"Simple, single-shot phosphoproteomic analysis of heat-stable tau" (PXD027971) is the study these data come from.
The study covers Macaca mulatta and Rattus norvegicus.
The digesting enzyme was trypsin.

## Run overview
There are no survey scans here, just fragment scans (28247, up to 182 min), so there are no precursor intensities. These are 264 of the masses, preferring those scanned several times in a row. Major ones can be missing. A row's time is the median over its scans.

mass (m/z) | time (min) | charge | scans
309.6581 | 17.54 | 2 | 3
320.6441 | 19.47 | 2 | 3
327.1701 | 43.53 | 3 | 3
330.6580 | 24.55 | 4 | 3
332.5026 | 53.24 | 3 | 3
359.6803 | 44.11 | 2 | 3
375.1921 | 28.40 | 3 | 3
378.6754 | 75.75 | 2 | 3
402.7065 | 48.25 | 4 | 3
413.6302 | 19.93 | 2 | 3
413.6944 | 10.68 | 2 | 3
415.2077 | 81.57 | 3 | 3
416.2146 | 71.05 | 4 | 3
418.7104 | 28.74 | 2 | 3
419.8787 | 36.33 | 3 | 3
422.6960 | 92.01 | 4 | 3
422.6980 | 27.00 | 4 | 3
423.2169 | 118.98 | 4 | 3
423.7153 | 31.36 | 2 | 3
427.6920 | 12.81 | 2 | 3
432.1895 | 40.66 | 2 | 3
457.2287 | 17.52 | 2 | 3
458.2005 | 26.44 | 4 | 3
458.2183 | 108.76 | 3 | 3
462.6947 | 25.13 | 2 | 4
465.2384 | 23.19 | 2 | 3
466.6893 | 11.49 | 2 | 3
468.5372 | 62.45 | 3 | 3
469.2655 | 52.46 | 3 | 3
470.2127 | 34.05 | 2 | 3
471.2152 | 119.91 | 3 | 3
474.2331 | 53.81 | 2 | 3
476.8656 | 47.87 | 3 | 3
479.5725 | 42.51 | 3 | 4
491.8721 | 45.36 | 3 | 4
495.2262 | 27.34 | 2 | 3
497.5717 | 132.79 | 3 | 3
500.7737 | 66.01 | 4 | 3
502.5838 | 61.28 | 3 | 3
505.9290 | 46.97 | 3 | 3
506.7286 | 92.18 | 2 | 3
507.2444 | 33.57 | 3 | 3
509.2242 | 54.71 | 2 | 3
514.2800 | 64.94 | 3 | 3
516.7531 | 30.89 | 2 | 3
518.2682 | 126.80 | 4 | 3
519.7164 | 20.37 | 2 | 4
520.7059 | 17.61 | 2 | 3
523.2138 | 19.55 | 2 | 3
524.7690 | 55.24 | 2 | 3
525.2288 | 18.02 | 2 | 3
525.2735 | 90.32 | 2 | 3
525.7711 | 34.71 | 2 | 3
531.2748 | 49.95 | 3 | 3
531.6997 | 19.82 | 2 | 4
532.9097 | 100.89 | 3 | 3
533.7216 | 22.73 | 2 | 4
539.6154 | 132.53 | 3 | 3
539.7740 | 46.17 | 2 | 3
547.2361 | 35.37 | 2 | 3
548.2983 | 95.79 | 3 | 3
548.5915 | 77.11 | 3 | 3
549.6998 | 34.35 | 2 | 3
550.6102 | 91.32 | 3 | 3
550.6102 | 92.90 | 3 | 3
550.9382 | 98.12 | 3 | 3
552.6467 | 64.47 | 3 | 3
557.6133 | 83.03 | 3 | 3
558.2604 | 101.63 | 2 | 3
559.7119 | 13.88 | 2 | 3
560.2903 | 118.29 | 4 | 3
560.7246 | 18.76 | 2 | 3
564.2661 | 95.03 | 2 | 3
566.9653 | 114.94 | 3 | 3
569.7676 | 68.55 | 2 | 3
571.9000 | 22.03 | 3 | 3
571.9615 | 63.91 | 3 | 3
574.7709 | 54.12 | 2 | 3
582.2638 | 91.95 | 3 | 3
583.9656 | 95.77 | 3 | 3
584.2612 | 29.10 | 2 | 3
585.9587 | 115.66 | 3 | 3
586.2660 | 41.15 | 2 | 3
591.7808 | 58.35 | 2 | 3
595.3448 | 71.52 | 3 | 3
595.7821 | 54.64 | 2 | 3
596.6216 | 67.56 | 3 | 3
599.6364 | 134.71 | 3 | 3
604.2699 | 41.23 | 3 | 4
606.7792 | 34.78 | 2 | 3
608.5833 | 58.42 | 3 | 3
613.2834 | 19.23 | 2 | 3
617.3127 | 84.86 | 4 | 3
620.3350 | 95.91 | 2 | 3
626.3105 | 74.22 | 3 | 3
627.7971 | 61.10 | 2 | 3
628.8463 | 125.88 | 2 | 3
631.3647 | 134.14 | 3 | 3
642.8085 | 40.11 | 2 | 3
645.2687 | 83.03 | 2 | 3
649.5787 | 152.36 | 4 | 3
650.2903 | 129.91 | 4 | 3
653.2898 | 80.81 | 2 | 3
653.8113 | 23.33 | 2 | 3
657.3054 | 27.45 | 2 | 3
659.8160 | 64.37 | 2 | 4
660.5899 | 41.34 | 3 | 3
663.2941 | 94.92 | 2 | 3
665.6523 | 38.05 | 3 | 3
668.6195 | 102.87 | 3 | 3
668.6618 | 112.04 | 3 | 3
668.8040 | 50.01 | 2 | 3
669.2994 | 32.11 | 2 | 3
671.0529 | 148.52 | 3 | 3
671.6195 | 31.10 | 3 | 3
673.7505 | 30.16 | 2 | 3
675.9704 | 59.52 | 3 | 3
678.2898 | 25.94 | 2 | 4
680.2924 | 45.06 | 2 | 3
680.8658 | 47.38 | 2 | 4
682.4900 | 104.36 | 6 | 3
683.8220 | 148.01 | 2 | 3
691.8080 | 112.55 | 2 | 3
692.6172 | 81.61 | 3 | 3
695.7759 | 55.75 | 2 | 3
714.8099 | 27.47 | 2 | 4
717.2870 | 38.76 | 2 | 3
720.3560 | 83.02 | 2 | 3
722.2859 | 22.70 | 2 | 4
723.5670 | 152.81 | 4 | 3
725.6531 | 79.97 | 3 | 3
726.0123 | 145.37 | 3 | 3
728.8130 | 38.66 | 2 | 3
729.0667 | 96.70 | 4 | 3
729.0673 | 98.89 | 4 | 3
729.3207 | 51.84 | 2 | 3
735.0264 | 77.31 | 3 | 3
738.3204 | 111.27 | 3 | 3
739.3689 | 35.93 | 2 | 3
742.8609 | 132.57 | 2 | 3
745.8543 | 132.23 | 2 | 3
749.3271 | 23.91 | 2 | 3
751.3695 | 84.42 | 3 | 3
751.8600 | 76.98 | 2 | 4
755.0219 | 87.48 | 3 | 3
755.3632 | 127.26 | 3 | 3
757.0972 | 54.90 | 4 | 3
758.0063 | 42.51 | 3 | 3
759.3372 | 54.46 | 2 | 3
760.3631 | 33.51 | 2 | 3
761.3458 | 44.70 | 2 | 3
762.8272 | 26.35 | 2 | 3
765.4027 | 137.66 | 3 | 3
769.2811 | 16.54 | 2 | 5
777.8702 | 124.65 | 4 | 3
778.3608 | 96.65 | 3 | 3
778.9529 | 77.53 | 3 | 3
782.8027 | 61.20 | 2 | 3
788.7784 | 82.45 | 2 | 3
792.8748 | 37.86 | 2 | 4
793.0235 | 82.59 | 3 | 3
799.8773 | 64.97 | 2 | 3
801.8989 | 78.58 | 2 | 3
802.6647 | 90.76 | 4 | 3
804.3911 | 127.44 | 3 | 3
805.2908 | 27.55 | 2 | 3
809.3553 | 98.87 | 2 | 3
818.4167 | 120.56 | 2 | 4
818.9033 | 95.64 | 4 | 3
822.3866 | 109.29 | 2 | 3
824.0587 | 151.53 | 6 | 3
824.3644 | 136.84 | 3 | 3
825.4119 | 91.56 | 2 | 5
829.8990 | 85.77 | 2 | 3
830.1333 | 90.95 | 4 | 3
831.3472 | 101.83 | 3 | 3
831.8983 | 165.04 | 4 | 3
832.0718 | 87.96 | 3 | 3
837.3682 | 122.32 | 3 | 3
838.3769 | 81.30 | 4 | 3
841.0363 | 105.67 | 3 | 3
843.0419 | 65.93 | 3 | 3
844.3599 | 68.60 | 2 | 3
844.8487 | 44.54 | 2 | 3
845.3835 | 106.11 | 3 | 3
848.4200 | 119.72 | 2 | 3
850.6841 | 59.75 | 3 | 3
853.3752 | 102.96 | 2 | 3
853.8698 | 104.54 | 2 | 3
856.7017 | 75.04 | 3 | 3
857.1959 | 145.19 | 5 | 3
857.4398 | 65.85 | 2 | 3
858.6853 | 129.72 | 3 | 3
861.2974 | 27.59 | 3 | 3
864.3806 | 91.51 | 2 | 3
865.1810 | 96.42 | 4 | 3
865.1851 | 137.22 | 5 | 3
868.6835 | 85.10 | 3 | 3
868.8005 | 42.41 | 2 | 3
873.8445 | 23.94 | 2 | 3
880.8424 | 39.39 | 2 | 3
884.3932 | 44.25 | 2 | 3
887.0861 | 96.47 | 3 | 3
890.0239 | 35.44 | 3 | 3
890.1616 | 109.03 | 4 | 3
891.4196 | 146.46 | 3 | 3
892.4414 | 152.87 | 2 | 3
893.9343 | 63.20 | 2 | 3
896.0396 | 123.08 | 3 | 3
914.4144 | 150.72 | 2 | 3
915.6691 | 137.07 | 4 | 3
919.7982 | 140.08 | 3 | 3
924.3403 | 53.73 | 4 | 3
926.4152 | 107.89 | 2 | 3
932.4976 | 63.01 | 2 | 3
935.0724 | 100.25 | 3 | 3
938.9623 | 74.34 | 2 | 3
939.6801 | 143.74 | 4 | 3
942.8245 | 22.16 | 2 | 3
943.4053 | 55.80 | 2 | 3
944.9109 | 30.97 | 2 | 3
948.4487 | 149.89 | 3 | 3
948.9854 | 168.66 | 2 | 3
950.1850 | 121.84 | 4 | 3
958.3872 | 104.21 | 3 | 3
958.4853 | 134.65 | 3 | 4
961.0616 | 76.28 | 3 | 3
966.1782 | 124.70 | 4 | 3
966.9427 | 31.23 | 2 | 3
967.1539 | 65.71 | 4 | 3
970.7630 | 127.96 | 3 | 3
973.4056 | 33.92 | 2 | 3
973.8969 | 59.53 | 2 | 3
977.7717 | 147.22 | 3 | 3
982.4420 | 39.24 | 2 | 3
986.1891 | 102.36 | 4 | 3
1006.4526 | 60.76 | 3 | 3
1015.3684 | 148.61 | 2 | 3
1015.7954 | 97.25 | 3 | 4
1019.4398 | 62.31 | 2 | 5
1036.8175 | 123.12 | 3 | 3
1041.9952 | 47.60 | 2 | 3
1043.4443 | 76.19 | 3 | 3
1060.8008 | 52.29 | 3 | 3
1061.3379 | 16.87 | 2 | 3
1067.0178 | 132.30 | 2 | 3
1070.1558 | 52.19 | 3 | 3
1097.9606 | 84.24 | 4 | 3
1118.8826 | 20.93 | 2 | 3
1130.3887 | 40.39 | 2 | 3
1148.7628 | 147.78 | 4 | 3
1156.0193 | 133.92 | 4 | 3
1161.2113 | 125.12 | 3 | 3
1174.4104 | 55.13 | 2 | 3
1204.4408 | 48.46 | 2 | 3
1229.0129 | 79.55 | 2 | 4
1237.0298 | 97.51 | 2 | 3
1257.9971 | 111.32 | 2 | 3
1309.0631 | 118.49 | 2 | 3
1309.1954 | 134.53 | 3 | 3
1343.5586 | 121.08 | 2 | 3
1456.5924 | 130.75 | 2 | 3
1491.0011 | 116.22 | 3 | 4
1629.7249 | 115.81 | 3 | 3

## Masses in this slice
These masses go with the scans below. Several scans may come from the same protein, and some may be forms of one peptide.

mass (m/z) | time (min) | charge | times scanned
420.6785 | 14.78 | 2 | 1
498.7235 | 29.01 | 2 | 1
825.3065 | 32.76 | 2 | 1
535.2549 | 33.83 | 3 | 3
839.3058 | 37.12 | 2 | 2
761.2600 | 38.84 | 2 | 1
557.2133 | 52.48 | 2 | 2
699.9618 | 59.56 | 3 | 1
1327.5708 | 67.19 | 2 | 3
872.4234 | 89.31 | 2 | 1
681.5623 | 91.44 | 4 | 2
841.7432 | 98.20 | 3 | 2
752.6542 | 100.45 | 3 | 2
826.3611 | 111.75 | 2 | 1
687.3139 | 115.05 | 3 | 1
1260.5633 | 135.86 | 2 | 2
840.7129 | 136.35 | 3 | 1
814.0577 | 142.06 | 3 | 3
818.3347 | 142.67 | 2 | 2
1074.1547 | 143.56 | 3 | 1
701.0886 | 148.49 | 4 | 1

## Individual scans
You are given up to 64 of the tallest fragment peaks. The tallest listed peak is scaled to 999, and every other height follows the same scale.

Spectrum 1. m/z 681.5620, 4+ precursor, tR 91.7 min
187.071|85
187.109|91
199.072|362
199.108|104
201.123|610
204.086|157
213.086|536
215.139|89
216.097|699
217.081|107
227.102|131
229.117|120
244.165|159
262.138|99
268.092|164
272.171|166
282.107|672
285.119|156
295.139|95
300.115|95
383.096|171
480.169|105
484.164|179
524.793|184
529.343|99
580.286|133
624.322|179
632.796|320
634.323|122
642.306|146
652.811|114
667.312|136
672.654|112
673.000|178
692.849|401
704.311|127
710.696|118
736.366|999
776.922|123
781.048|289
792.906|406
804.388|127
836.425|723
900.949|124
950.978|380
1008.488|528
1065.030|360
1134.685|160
Annotated peaks:
199.072 b2-NH3
201.123 internal SL
213.086 internal PD
216.097 b2
217.081 internal DT
229.117 internal DL
285.119 b3-H3PO4
383.096 b3
529.343 y4
624.322 y11²⁺
634.323 y17³⁺
672.654 y18³⁺
692.849 y12²⁺
736.366 y13²⁺
781.048 y21³⁺
792.906 y14²⁺
836.425 y15²⁺
950.978 y17²⁺
1008.488 y18²⁺
1065.030 y19²⁺
Peptide: TNS[Phospho]PDLDTQSLSHSSGTDRDLLQR
Probability: 0.90

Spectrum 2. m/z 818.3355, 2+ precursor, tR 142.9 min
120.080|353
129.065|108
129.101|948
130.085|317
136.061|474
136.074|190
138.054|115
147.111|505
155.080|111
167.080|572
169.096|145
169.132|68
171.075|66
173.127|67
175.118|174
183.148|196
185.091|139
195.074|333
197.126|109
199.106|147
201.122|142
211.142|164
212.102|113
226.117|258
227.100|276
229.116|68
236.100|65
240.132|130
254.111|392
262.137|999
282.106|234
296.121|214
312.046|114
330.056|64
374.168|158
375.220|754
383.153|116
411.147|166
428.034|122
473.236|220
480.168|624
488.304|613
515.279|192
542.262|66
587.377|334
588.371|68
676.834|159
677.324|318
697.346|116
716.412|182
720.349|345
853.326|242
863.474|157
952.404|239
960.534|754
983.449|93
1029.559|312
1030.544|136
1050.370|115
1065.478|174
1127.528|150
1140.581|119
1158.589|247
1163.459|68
Annotated peaks:
120.080 imm(F)
129.101 y1-H2O
130.085 y1-NH3
147.111 y1
199.106 internal PE-CO
201.122 internal EV-CO
227.100 internal PE
229.116 internal EV
262.137 y2
282.106 b3-H3PO4
374.168 internal PFE
375.220 y3
411.147 b4-H3PO4
473.236 internal PFEV
488.304 y4
515.279 y9-H3PO4²⁺
587.377 y5
716.412 y6
863.474 y7
960.534 y8
1029.559 y9-H3PO4
1050.370 b9-H3PO4
1127.528 y9
1158.589 y10-H3PO4
1163.459 b10-H3PO4
Peptide: DS[Phospho]PES[Phospho]PFEVIIDK
Probability: 0.99

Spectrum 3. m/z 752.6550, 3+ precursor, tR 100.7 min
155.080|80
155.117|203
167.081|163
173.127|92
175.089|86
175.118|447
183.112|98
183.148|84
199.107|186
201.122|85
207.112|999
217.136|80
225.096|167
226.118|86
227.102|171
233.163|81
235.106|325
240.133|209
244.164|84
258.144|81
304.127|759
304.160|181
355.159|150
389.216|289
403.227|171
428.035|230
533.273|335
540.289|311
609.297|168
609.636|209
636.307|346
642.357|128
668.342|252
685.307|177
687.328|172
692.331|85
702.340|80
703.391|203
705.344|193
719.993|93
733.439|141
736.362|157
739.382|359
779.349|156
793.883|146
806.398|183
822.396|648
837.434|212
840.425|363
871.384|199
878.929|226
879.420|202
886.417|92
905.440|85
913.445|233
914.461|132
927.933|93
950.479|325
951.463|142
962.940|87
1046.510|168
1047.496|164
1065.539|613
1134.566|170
Annotated peaks:
173.127 internal LS-CO
175.118 y1
183.112 internal LS-H2O
201.122 internal LS
207.112 a2
225.096 internal SH
226.118 internal PQ
235.106 b2
304.127 b3-H3PO4
304.160 y2
403.227 y3
533.273 y9²⁺
540.289 y4
636.307 y11-H3PO4²⁺
668.342 y5
685.307 y11²⁺
702.340 b7-H3PO4
719.993 parent-H3PO4³⁺
736.362 y13-H3PO4²⁺
739.382 y6
793.883 y14-H3PO4²⁺
822.396 y15-H3PO4²⁺
840.425 y7
871.384 y15²⁺
878.929 y16-H3PO4²⁺
927.933 y16²⁺
950.479 y8-H2O
951.463 y8-NH3
1065.539 y9
1134.566 y10-H3PO4
Peptide: SFS[Phospho]LGDLSHS[Phospho]PQTAQHVER
Probability: 0.90
Other possibilities: S[Phospho]FSLGDLSHS[Phospho]PQTAQHVER 0.05
Same sequence; the site is what is uncertain.

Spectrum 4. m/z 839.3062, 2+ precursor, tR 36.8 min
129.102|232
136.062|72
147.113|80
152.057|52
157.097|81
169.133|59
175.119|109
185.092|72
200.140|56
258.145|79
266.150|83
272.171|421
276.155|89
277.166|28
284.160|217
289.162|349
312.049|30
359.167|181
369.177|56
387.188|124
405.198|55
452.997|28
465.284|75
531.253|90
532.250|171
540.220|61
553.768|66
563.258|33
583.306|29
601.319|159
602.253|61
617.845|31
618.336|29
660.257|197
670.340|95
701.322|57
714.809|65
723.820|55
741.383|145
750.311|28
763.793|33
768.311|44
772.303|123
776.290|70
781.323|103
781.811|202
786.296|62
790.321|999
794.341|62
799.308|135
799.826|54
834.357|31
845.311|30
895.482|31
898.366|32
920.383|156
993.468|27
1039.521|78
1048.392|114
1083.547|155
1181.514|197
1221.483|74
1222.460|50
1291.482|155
Annotated peaks:
175.119 y1
289.162 y2
359.167 b3
532.250 y4
660.257 b6
786.296 b8-H3PO4
790.321 parent-H3PO4²⁺
794.341 y6
920.383 y8-H3PO4
1048.392 b10-H3PO4
1221.483 y11-H3PO4
1291.482 b12-H3PO4
Peptide: RSDGEDGS[Phospho]FDQDNR
Probability: 0.90

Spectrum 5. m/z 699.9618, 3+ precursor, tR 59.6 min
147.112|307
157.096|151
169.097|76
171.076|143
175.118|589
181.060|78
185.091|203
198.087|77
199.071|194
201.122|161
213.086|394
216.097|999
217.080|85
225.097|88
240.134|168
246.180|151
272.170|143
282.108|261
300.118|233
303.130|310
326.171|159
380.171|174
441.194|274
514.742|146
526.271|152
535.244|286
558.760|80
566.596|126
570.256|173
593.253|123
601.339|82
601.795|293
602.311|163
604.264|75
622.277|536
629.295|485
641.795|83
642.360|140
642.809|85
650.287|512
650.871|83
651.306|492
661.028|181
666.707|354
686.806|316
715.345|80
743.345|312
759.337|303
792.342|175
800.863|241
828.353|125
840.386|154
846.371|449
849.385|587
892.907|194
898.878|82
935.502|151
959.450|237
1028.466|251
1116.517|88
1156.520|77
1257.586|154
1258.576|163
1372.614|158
Annotated peaks:
157.096 internal SP-CO
175.118 y1
185.091 internal SP
198.087 b2-H2O
199.071 b2-NH3
201.122 internal LS
213.086 internal PD
216.097 b2
217.080 internal DT
225.097 internal SH
282.108 internal SPD-H2O
300.118 internal SPD
303.130 b3
326.171 internal PDL
380.171 y7²⁺
441.194 internal PDLD
514.742 y10-H3PO4²⁺
535.244 y5
604.264 y6-H2O
622.277 y6
629.295 y12-H3PO4²⁺
686.806 y13-H3PO4²⁺
743.345 y14-H3PO4²⁺
759.337 y7
792.342 y14²⁺
800.863 y15-H3PO4²⁺
828.353 y8-H2O
846.371 y8
849.385 y16-H3PO4²⁺
892.907 y17-H3PO4²⁺
959.450 y9
1028.466 y10-H3PO4
1156.520 y11-H3PO4
1257.586 y12-H3PO4
1372.614 y13-H3PO4
Peptide: TNSPDLDTQS[Phospho]LSHSSGTDR
Probability: 0.98

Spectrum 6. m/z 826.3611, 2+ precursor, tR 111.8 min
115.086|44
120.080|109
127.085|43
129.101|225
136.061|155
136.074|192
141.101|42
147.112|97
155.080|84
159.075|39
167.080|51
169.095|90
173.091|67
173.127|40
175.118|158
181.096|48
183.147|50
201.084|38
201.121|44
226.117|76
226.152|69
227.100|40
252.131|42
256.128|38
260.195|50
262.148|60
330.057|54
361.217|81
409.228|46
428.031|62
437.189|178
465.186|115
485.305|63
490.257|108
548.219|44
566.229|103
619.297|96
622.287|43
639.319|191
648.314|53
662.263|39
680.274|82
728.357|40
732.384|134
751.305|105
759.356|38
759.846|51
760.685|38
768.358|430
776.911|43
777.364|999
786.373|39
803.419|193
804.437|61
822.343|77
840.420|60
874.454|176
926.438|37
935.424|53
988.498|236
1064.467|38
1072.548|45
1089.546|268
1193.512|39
Annotated peaks:
120.080 imm(F)
175.118 y1
262.148 y2
361.217 y3
465.186 b4-H3PO4
490.257 y4
566.229 b5-H3PO4
619.297 y5
648.314 y12-H3PO4²⁺
680.274 b6-H3PO4
732.384 y6
751.305 b7-H3PO4
777.364 parent-H3PO4²⁺
803.419 y7
822.343 b8-H3PO4
874.454 y8
935.424 b9-H3PO4
988.498 y9
1064.467 b10-H3PO4
1089.546 y10
1193.512 b11-H3PO4
Peptide: [Gln->pyro-Glu]-QFS[Phospho]HTNAALEEVSR
Probability: 0.99

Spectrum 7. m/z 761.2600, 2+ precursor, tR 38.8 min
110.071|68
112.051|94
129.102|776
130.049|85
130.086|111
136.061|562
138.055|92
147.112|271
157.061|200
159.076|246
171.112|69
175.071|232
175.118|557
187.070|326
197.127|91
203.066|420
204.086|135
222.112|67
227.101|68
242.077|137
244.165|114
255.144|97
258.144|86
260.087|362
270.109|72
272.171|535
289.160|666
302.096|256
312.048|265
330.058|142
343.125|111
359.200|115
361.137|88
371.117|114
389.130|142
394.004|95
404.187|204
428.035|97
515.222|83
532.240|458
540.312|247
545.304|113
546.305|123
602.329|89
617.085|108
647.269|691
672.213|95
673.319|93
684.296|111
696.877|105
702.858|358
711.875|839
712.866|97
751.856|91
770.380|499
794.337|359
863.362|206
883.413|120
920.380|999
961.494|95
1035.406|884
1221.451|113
Relative to scan 4, this peptide measures about 156.09 Da lighter. The peaks in common include that scan's y1, y2, y4 and y6.
Annotated peaks:
159.076 internal GE-CO
175.071 a2
175.118 y1
187.070 internal GE
203.066 b2
242.077 b3-H2O
260.087 b3
289.160 y2
302.096 internal DGE
361.137 a4
371.117 b4-H2O
389.130 b4
404.187 y3
515.222 y4-NH3
532.240 y4
647.269 y5
794.337 y6
863.362 y7-H3PO4
920.380 y8-H3PO4
1035.406 y9-H3PO4
Peptide: SDGEDGS[Phospho]FDQDNR
Probability: 0.99

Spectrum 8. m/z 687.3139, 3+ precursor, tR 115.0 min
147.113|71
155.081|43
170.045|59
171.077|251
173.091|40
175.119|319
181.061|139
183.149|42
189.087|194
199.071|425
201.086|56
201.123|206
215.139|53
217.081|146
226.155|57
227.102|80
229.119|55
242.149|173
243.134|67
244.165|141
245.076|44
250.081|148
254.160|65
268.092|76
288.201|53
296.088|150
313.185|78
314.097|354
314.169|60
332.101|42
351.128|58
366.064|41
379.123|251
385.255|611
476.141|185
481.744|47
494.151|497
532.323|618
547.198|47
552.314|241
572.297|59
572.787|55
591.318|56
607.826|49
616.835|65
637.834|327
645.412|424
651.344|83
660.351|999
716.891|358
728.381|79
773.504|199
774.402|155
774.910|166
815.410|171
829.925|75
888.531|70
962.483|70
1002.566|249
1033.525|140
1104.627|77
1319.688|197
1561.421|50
Annotated peaks:
175.119 y1
189.087 a2
199.071 b2-H2O
201.123 internal IS
217.081 b2
229.119 internal DI
245.076 internal ED
288.201 y2
366.064 b3-H2O
385.255 y3
532.323 y4
552.314 y9²⁺
607.826 y10-H2O²⁺
616.835 y10²⁺
645.412 y5
651.344 y11-H2O²⁺
660.351 y11²⁺
716.891 y12²⁺
773.504 y6
774.402 y13²⁺
774.910 y13²⁺ isotope
829.925 y14-H2O²⁺
888.531 y7
1002.566 y8
1319.688 y11
Peptide: ESS[Phospho]EDISETNDKLFPLR
Probability: 0.70
Other possibilities: ES[Phospho]SEDISETNDKLFPLR 0.30
Same sequence; the site is what is uncertain.

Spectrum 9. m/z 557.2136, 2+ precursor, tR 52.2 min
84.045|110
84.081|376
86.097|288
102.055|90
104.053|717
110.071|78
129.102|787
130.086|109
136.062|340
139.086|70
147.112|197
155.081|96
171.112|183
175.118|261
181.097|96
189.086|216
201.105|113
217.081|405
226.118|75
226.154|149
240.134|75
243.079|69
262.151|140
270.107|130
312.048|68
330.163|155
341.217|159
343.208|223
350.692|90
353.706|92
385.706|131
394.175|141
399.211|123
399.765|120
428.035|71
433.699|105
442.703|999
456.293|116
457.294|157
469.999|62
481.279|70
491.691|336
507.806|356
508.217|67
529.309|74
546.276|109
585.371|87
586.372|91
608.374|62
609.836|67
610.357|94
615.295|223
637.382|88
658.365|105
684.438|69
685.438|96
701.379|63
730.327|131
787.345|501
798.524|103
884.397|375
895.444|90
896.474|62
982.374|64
Annotated peaks:
104.053 imm(M)
110.071 imm(H)
175.118 y1
201.105 a2
262.151 y2
270.107 internal PGD
394.175 y7-H3PO4²⁺
399.211 y3
442.703 y8-H3PO4²⁺
491.691 y8²⁺
508.217 parent-H3PO4²⁺
546.276 y4
615.295 y5-H3PO4
730.327 y6-H3PO4
787.345 y7-H3PO4
884.397 y8-H3PO4
982.374 y8
Peptide: MPGDS[Phospho]FHSR
Probability: 0.99

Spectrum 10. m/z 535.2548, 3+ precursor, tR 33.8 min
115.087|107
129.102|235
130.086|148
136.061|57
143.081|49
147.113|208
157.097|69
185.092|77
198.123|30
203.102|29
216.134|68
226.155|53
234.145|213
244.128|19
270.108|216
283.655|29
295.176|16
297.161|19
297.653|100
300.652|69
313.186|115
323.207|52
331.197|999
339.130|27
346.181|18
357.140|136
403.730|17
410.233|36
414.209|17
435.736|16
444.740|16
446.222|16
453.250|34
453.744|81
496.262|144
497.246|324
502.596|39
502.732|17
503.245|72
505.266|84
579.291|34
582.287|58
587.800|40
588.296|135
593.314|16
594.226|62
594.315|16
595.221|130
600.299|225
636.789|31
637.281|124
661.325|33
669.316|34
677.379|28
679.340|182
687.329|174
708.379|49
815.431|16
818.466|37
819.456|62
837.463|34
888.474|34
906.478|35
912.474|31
Annotated peaks:
129.102 y1-H2O
130.086 y1-NH3
147.113 y1
157.097 y3-H2O²⁺
216.134 y2-H2O
226.155 b2
234.145 y2
295.176 b3-H3PO4
313.186 y3-H2O
331.197 y3
502.596 parent-H3PO4³⁺
588.296 b10-H3PO4²⁺
637.281 b10²⁺
Peptide: KPS[Phospho]LS[Phospho]EKKTNPSK
Probability: 0.55
Other possibilities: KPS[Phospho]LSEKKT[Phospho]NPSK 0.20; KPSLS[Phospho]EKKT[Phospho]NPSK 0.10
Same sequence; the site is what is uncertain.

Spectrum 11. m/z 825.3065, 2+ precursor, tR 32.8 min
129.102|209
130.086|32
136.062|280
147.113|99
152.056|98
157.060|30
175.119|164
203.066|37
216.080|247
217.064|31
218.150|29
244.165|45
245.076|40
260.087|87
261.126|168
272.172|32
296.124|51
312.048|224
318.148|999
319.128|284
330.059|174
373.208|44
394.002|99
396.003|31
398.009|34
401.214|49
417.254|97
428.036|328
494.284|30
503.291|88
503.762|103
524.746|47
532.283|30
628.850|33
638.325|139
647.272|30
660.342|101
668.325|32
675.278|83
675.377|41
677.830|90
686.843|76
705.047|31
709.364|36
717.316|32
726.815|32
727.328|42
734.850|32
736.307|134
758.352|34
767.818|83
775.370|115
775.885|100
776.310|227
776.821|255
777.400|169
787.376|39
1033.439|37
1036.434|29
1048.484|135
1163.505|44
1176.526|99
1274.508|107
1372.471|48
Against scan 7, the neutral mass is about 128.09 Da heavier. Shared peaks include that scan's b2 and b3. Shifted by that mass: that scan's y2 to 417.254 (y3 here), y3 to 532.283 (y4 here), y4 to 660.342 (y5 here), y5 to 775.370 (y6 here).
Annotated peaks:
129.102 y1-H2O
130.086 y1-NH3
147.113 y1
203.066 b2
260.087 b3
417.254 y3
524.746 y9-H3PO4²⁺
532.283 y4
660.342 y5
775.370 y6
776.310 parent-H3PO4²⁺
1048.484 y9-H3PO4
1163.505 y10-H3PO4
Peptide: SDGEDGS[Phospho]FDQDNRK
Probability: 0.99

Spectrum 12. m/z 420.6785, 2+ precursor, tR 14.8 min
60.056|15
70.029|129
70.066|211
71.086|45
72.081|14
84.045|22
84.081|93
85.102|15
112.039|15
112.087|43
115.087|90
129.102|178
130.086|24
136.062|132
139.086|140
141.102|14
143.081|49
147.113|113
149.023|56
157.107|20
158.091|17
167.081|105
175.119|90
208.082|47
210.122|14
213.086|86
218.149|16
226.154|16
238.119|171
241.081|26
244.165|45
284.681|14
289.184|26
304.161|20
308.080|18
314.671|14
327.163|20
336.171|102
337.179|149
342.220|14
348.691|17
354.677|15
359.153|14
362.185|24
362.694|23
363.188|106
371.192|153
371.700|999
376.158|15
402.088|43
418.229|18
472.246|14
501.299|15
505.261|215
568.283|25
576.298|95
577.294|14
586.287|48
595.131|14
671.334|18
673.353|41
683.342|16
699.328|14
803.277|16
Annotated peaks:
70.066 imm(P)
84.045 imm(E-H2O)
84.081 imm(K-NH3)
129.102 y1-H2O
130.086 y1-NH3
147.113 y1
167.081 b2-H3PO4
218.149 y2
238.119 b3-H3PO4
289.184 y3
337.179 y7²⁺
359.153 internal ASEA
418.229 y4
505.261 y5
576.298 y6
673.353 y7
Peptide: S[Phospho]PASEAAK
Probability: 0.99

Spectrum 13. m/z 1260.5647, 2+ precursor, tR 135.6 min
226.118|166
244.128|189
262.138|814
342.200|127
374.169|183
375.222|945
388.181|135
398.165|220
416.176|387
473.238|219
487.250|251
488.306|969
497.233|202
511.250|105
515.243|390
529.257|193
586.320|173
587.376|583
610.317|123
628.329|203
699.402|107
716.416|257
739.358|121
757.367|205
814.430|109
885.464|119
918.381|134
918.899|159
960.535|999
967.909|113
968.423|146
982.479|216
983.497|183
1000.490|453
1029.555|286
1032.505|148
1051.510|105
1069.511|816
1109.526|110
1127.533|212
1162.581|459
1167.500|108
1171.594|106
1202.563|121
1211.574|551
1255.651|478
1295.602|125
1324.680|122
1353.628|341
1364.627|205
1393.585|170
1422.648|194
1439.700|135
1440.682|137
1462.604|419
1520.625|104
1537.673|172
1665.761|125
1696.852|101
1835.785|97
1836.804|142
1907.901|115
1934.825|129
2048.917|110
Compared with scan 2, the neutral mass is about 884.46 Da heavier. Shared peaks include that scan's y2, y3, y4, y5, y6, y8 and y9.
Annotated peaks:
226.118 b3-H2O
244.128 b3
262.138 y2
342.200 internal VIE
374.169 internal PFE
375.222 y3
388.181 a5
398.165 b5-H2O
416.176 b5
473.238 internal PFEV
487.250 a6
488.306 y4
497.233 b6-H2O
515.243 b6
586.320 internal PFEVI
587.376 y5
610.317 b7-H2O
628.329 b7
699.402 internal PFEVII
716.416 y6
739.358 b8-H2O
757.367 b8
885.464 b9
918.381 b17-H3PO4²⁺
960.535 y8
982.479 b10-H2O
1000.490 b10
1029.555 y9-H3PO4
1032.505 y18-H3PO4²⁺
1069.511 b11-H3PO4
1109.526 y9-H2O
1127.533 y9
1211.574 parent-H3PO4²⁺
1255.651 y11-H3PO4
1295.602 b13-H3PO4
1353.628 y11
1393.585 b13
1422.648 y12-H3PO4
1462.604 b14-H3PO4
1520.625 y12
1537.673 y13-H3PO4
1665.761 y14-H3PO4
1907.901 y16-H3PO4
1934.825 b18-H3PO4
Peptide: VSGDGVIEKDS[Phospho]PES[Phospho]PFEVIIDK
Probability: 0.99

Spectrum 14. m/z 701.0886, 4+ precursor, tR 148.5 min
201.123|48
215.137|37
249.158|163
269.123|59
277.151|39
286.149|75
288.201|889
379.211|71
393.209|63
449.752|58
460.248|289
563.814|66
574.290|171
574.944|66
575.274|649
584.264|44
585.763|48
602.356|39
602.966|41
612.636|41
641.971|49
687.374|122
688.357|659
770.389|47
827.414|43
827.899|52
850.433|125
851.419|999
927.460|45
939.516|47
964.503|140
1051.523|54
Annotated peaks: none made
Peptide: no peptide assigned

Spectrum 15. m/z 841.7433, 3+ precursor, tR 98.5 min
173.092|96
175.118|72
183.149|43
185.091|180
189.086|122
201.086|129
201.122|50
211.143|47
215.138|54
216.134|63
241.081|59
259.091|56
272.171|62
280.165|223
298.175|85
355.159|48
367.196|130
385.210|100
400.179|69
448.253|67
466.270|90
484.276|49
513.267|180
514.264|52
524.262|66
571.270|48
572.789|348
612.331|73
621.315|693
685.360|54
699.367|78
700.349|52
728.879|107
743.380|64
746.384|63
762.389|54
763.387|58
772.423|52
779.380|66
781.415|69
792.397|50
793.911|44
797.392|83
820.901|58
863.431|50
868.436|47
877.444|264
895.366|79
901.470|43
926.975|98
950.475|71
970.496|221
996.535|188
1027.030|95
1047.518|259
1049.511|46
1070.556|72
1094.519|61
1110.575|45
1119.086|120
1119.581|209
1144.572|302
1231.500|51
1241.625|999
Annotated peaks:
175.118 y1
185.091 internal PS
189.086 b2
201.122 internal SL
216.134 internal SK
272.171 y2
280.165 internal PSL-H2O
298.175 internal PSL
355.159 b4-H2O
385.210 internal PSLS
484.276 internal PSLSV
524.262 y9²⁺
572.789 y10²⁺
621.315 y11²⁺
685.360 y12²⁺
728.879 y13²⁺
762.389 y6
820.901 y15-H3PO4²⁺
863.431 y7
877.444 y16-H3PO4²⁺
926.975 y17-H3PO4²⁺
950.475 y8
970.496 y18-H3PO4²⁺
1027.030 y19-H3PO4²⁺
1047.518 y9
1070.556 y20-H3PO4²⁺
1119.086 y21-H3PO4²⁺
1119.581 y21-H3PO4²⁺ isotope
1144.572 y10
1241.625 y11
Peptide: STPSLSVLS[Phospho]DSKPPPSTYQQAPR
Probability: 0.98

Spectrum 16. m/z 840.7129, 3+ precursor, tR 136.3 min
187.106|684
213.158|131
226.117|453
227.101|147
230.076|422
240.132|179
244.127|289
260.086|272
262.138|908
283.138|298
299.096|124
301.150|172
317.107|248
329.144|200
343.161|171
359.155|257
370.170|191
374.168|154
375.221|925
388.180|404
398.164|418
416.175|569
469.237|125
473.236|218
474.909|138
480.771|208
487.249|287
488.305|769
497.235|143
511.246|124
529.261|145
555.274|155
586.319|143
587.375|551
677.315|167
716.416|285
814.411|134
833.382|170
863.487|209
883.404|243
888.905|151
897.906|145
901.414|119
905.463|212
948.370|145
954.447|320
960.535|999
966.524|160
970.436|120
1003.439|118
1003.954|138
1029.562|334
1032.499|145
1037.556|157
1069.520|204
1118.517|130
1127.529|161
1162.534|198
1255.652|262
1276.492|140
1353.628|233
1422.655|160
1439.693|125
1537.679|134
The same neutral mass as scan 13, in a different charge state. Recurring here: scan 13's y2, y3, y4, y5, y6, y8, y9 and y11.
Annotated peaks:
187.106 b2
213.158 internal VI
226.117 b3-H2O
227.101 internal PE
230.076 internal GDG
244.127 b3
260.086 internal SGD
262.138 y2
317.107 internal SGDG
329.144 internal GDGV
359.155 b4
374.168 internal PFE
375.221 y3
388.180 a5
398.164 b5-H2O
416.175 b5
473.236 internal PFEV
480.771 y8²⁺
488.305 y4
497.235 b6-H2O
586.319 internal PFEVI
587.375 y5
677.315 y11²⁺
716.416 y6
833.382 y14-H3PO4²⁺
863.487 y7
897.906 y15-H3PO4²⁺
954.447 y16-H3PO4²⁺
960.535 y8
1003.439 y16²⁺
1029.562 y9-H3PO4
1032.499 y18-H3PO4²⁺
1069.520 b11-H3PO4
1118.517 y20-H3PO4²⁺
1127.529 y9
1255.652 y11-H3PO4
1353.628 y11
1422.655 y12-H3PO4
1537.679 y13-H3PO4
Peptide: VSGDGVIEKDS[Phospho]PES[Phospho]PFEVIIDK
Probability: 0.99

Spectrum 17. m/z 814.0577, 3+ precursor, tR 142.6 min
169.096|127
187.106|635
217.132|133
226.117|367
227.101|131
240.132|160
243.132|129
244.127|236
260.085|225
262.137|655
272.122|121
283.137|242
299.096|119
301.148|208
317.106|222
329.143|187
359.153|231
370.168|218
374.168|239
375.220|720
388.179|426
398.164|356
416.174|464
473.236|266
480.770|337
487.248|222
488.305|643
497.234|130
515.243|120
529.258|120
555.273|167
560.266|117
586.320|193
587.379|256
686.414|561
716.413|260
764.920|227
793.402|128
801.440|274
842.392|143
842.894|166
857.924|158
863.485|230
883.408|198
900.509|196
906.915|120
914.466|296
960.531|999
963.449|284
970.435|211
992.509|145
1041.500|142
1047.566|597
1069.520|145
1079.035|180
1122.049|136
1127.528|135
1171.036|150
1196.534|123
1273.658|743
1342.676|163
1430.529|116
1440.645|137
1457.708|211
Relative to scan 13, the neutral mass is about 79.96 Da lighter. The peaks in common include scan 13's b3, b5, b6, y2, y3, y4, y6 and y8. Shifted by that mass: scan 13's y9 to 1047.566, y11 to 1273.658, y12 to 1440.645.
Annotated peaks:
169.096 b2-H2O
187.106 b2
226.117 b3-H2O
227.101 internal PE
243.132 internal IE
244.127 b3
260.085 internal SGD
262.137 y2
272.122 internal DGV
317.106 internal SGDG
329.143 internal GDGV
359.153 b4
374.168 internal PFE
375.220 y3
388.179 a5
398.164 b5-H2O
416.174 b5
473.236 internal PFEV
480.770 y8²⁺
487.248 a6
488.305 y4
497.234 b6-H2O
515.243 b6
586.320 internal PFEVI
716.413 y6
793.402 y14-H3PO4²⁺
842.392 y14²⁺
842.894 y14²⁺ isotope
857.924 y15-H3PO4²⁺
863.485 y7
906.915 y15²⁺
914.466 y16-H3PO4²⁺
960.531 y8
963.449 y16²⁺
992.509 y18-H3PO4²⁺
1041.500 y18²⁺
1047.566 y9
1122.049 y21-H3PO4²⁺
1127.528 y20²⁺
1171.036 y21²⁺
1273.658 y11
1342.676 y12-H3PO4
1440.645 y12
1457.708 y13-H3PO4
Peptide: VSGDGVIEKDS[Phospho]PESPFEVIIDK
Probability: 0.99

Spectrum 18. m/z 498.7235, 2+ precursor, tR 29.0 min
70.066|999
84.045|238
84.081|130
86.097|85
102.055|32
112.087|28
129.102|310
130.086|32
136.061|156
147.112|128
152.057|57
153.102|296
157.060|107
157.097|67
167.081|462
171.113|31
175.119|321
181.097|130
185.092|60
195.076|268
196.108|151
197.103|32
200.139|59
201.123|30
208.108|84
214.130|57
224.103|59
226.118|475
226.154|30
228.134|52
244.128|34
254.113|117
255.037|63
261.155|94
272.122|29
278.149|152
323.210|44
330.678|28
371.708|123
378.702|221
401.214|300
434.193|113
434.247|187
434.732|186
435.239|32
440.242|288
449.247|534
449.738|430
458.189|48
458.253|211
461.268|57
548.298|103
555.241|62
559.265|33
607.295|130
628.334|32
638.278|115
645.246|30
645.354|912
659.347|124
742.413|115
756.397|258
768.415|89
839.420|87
Annotated peaks:
70.066 imm(P)
84.081 imm(K-NH3)
86.097 imm(L/I)
129.102 y1-H2O
130.086 y1-NH3
147.112 y1
157.060 b2-H3PO4
244.128 y2-NH3
254.113 b3-H3PO4
255.037 b2
261.155 y2
272.122 internal PSS
371.708 y7²⁺
449.738 parent-H3PO4²⁺
461.268 y4
548.298 y5
628.334 y6-NH3
645.354 y6
742.413 y7
Peptide: SS[Phospho]PPSSLNK
Probability: 0.65
Other possibilities: S[Phospho]SPPSSLNK 0.35
Same sequence; the site is what is uncertain.

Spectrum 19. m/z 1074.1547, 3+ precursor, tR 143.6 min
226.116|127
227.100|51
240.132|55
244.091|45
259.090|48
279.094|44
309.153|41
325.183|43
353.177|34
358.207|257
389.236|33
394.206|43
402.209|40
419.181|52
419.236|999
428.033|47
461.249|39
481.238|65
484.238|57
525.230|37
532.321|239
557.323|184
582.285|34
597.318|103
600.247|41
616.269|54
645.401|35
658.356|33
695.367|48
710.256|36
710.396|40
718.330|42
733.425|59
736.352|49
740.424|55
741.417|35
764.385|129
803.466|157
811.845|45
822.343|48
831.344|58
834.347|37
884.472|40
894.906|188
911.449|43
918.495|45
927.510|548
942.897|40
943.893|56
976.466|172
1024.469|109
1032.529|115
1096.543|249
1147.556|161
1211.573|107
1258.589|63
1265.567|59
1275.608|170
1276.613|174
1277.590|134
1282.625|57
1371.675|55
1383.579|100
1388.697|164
Annotated peaks: none made
Peptide: no peptide assigned

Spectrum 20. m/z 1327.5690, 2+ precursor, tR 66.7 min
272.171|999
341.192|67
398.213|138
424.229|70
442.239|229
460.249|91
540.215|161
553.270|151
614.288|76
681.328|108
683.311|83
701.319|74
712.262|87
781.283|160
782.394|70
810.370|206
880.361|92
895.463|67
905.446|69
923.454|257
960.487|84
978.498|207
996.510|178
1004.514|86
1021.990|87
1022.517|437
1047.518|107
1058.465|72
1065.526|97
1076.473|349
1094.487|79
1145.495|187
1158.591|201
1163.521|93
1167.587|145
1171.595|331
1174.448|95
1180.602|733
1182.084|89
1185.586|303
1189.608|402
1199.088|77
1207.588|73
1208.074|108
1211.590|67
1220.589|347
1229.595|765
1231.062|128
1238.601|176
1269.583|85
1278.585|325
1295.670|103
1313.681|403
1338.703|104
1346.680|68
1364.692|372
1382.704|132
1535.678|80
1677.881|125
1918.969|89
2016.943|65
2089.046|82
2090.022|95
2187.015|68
Annotated peaks: none made
Peptide: unknown

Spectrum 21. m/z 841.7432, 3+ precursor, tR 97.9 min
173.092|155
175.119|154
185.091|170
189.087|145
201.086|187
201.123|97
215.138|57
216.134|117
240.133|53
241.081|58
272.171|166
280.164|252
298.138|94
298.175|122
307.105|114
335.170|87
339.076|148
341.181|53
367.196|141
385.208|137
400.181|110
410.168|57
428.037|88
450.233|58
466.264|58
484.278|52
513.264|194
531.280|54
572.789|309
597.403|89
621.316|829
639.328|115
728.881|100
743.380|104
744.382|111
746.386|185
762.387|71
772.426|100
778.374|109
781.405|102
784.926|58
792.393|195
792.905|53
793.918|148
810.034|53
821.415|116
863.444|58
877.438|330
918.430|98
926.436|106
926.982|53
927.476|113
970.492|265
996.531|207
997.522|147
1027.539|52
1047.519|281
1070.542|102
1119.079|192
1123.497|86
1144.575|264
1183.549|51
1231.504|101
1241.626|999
Same precursor as scan 15. Shared peaks include that scan's y6, y7, y9, y10, y10²⁺, y11, y11²⁺ and y13²⁺.
Annotated peaks:
175.119 y1
185.091 internal PS
189.087 b2
201.123 internal SL
216.134 internal SK
272.171 y2
280.164 internal PSL-H2O
298.175 internal PSL
385.208 internal PSLS
484.278 internal PSLSV
572.789 y10²⁺
621.316 y11²⁺
728.881 y13²⁺
762.387 y6
778.374 b15-H2O²⁺
863.444 y7
877.438 y16-H3PO4²⁺
926.436 y16²⁺
926.982 y17-H3PO4²⁺
927.476 y17-H3PO4²⁺ isotope
970.492 y18-H3PO4²⁺
1047.519 y9
1070.542 y20-H3PO4²⁺
1119.079 y21-H3PO4²⁺
1144.575 y10
1241.626 y11
Peptide: STPSLSVLS[Phospho]DSKPPPSTYQQAPR
Probability: 0.95

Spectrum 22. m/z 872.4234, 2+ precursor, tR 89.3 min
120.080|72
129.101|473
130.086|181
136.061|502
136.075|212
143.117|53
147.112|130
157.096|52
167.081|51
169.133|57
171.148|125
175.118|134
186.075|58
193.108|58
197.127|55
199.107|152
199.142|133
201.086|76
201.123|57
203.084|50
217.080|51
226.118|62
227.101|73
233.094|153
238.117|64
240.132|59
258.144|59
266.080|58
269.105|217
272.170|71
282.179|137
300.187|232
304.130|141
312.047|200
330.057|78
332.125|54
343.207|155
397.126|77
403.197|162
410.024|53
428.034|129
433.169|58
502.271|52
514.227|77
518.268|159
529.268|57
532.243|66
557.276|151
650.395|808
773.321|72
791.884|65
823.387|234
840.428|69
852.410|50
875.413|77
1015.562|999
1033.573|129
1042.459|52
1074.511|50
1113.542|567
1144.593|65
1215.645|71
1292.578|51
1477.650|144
Annotated peaks:
171.148 a2
175.118 y1
199.142 b2
226.118 internal PGA
282.179 b3-H2O
300.187 b3
304.130 internal TMA
332.125 internal MAE
343.207 y3
403.197 internal VTMA
502.271 b5
557.276 y11²⁺
650.395 y6
1015.562 y11-H3PO4
1113.542 y11
1144.593 y12-H3PO4
1215.645 y13-H3PO4
Peptide: VVTMAEPGAAS[Phospho]PPLPAR
Probability: 0.90

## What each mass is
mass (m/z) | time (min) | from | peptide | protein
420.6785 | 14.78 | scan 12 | S[Phospho]PASEAAK | Reticulon (G7NCQ8)
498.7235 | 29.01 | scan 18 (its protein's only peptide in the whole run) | SS[Phospho]PPSSLNK (site uncertain) | Atp2b2 (rests on one peptide)
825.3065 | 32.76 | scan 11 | SDGEDGS[Phospho]FDQDNRK | ABLIM2
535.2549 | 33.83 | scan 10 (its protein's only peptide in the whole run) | KPS[Phospho]LS[Phospho]EKKTNPSK (site uncertain) | Protein Jaw1 (G7N6K1) (rests on one peptide)
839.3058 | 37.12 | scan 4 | RSDGEDGS[Phospho]FDQDNR | ABLIM2
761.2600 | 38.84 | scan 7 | SDGEDGS[Phospho]FDQDNR | ABLIM2
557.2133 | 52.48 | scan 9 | MPGDS[Phospho]FHSR | a variant or close relative of ABLIM2
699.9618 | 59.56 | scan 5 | TNSPDLDTQS[Phospho]LSHSSGTDR | ABLIM2
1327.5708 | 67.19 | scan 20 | unknown | -
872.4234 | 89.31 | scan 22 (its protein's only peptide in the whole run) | VVTMAEPGAAS[Phospho]PPLPAR | TMEM145 (rests on one peptide)
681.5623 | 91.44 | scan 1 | TNS[Phospho]PDLDTQSLSHSSGTDRDLLQR | ABLIM2
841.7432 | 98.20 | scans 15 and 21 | STPSLSVLS[Phospho]DSKPPPSTYQQAPR | ABLIM2
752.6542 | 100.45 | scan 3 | SFS[Phospho]LGDLSHS[Phospho]PQTAQHVER (site uncertain) | CCDC177
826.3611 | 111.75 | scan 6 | [Gln->pyro-Glu]-QFS[Phospho]HTNAALEEVSR | Reticulon (G7NCQ8)
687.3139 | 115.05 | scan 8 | ESS[Phospho]EDISETNDKLFPLR (site uncertain) | Reticulon (G7NCQ8)
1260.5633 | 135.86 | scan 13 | VSGDGVIEKDS[Phospho]PES[Phospho]PFEVIIDK | Reticulon (G7NCQ8)
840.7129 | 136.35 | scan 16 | VSGDGVIEKDS[Phospho]PES[Phospho]PFEVIIDK | Reticulon (G7NCQ8)
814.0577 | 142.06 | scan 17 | VSGDGVIEKDS[Phospho]PESPFEVIIDK | Reticulon (G7NCQ8)
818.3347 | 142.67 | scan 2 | DS[Phospho]PES[Phospho]PFEVIIDK | Reticulon (G7NCQ8)
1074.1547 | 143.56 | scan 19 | unknown | -
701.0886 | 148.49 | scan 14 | unknown | -

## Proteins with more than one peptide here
- Scans 1, 4, 5, 7, 9, 11, 15 and 21: 7 peptides of Actin-binding LIM protein 2 (ABLIM2, H9G0T0) or of its close relatives.
- Scans 2, 6, 8, 12, 13, 16 and 17: 5 peptides of Reticulon (EGK_06080, G7NCQ8). These scans cover residues 233-254, 282-298, 314-327 and 575-582 of its 1030 residues.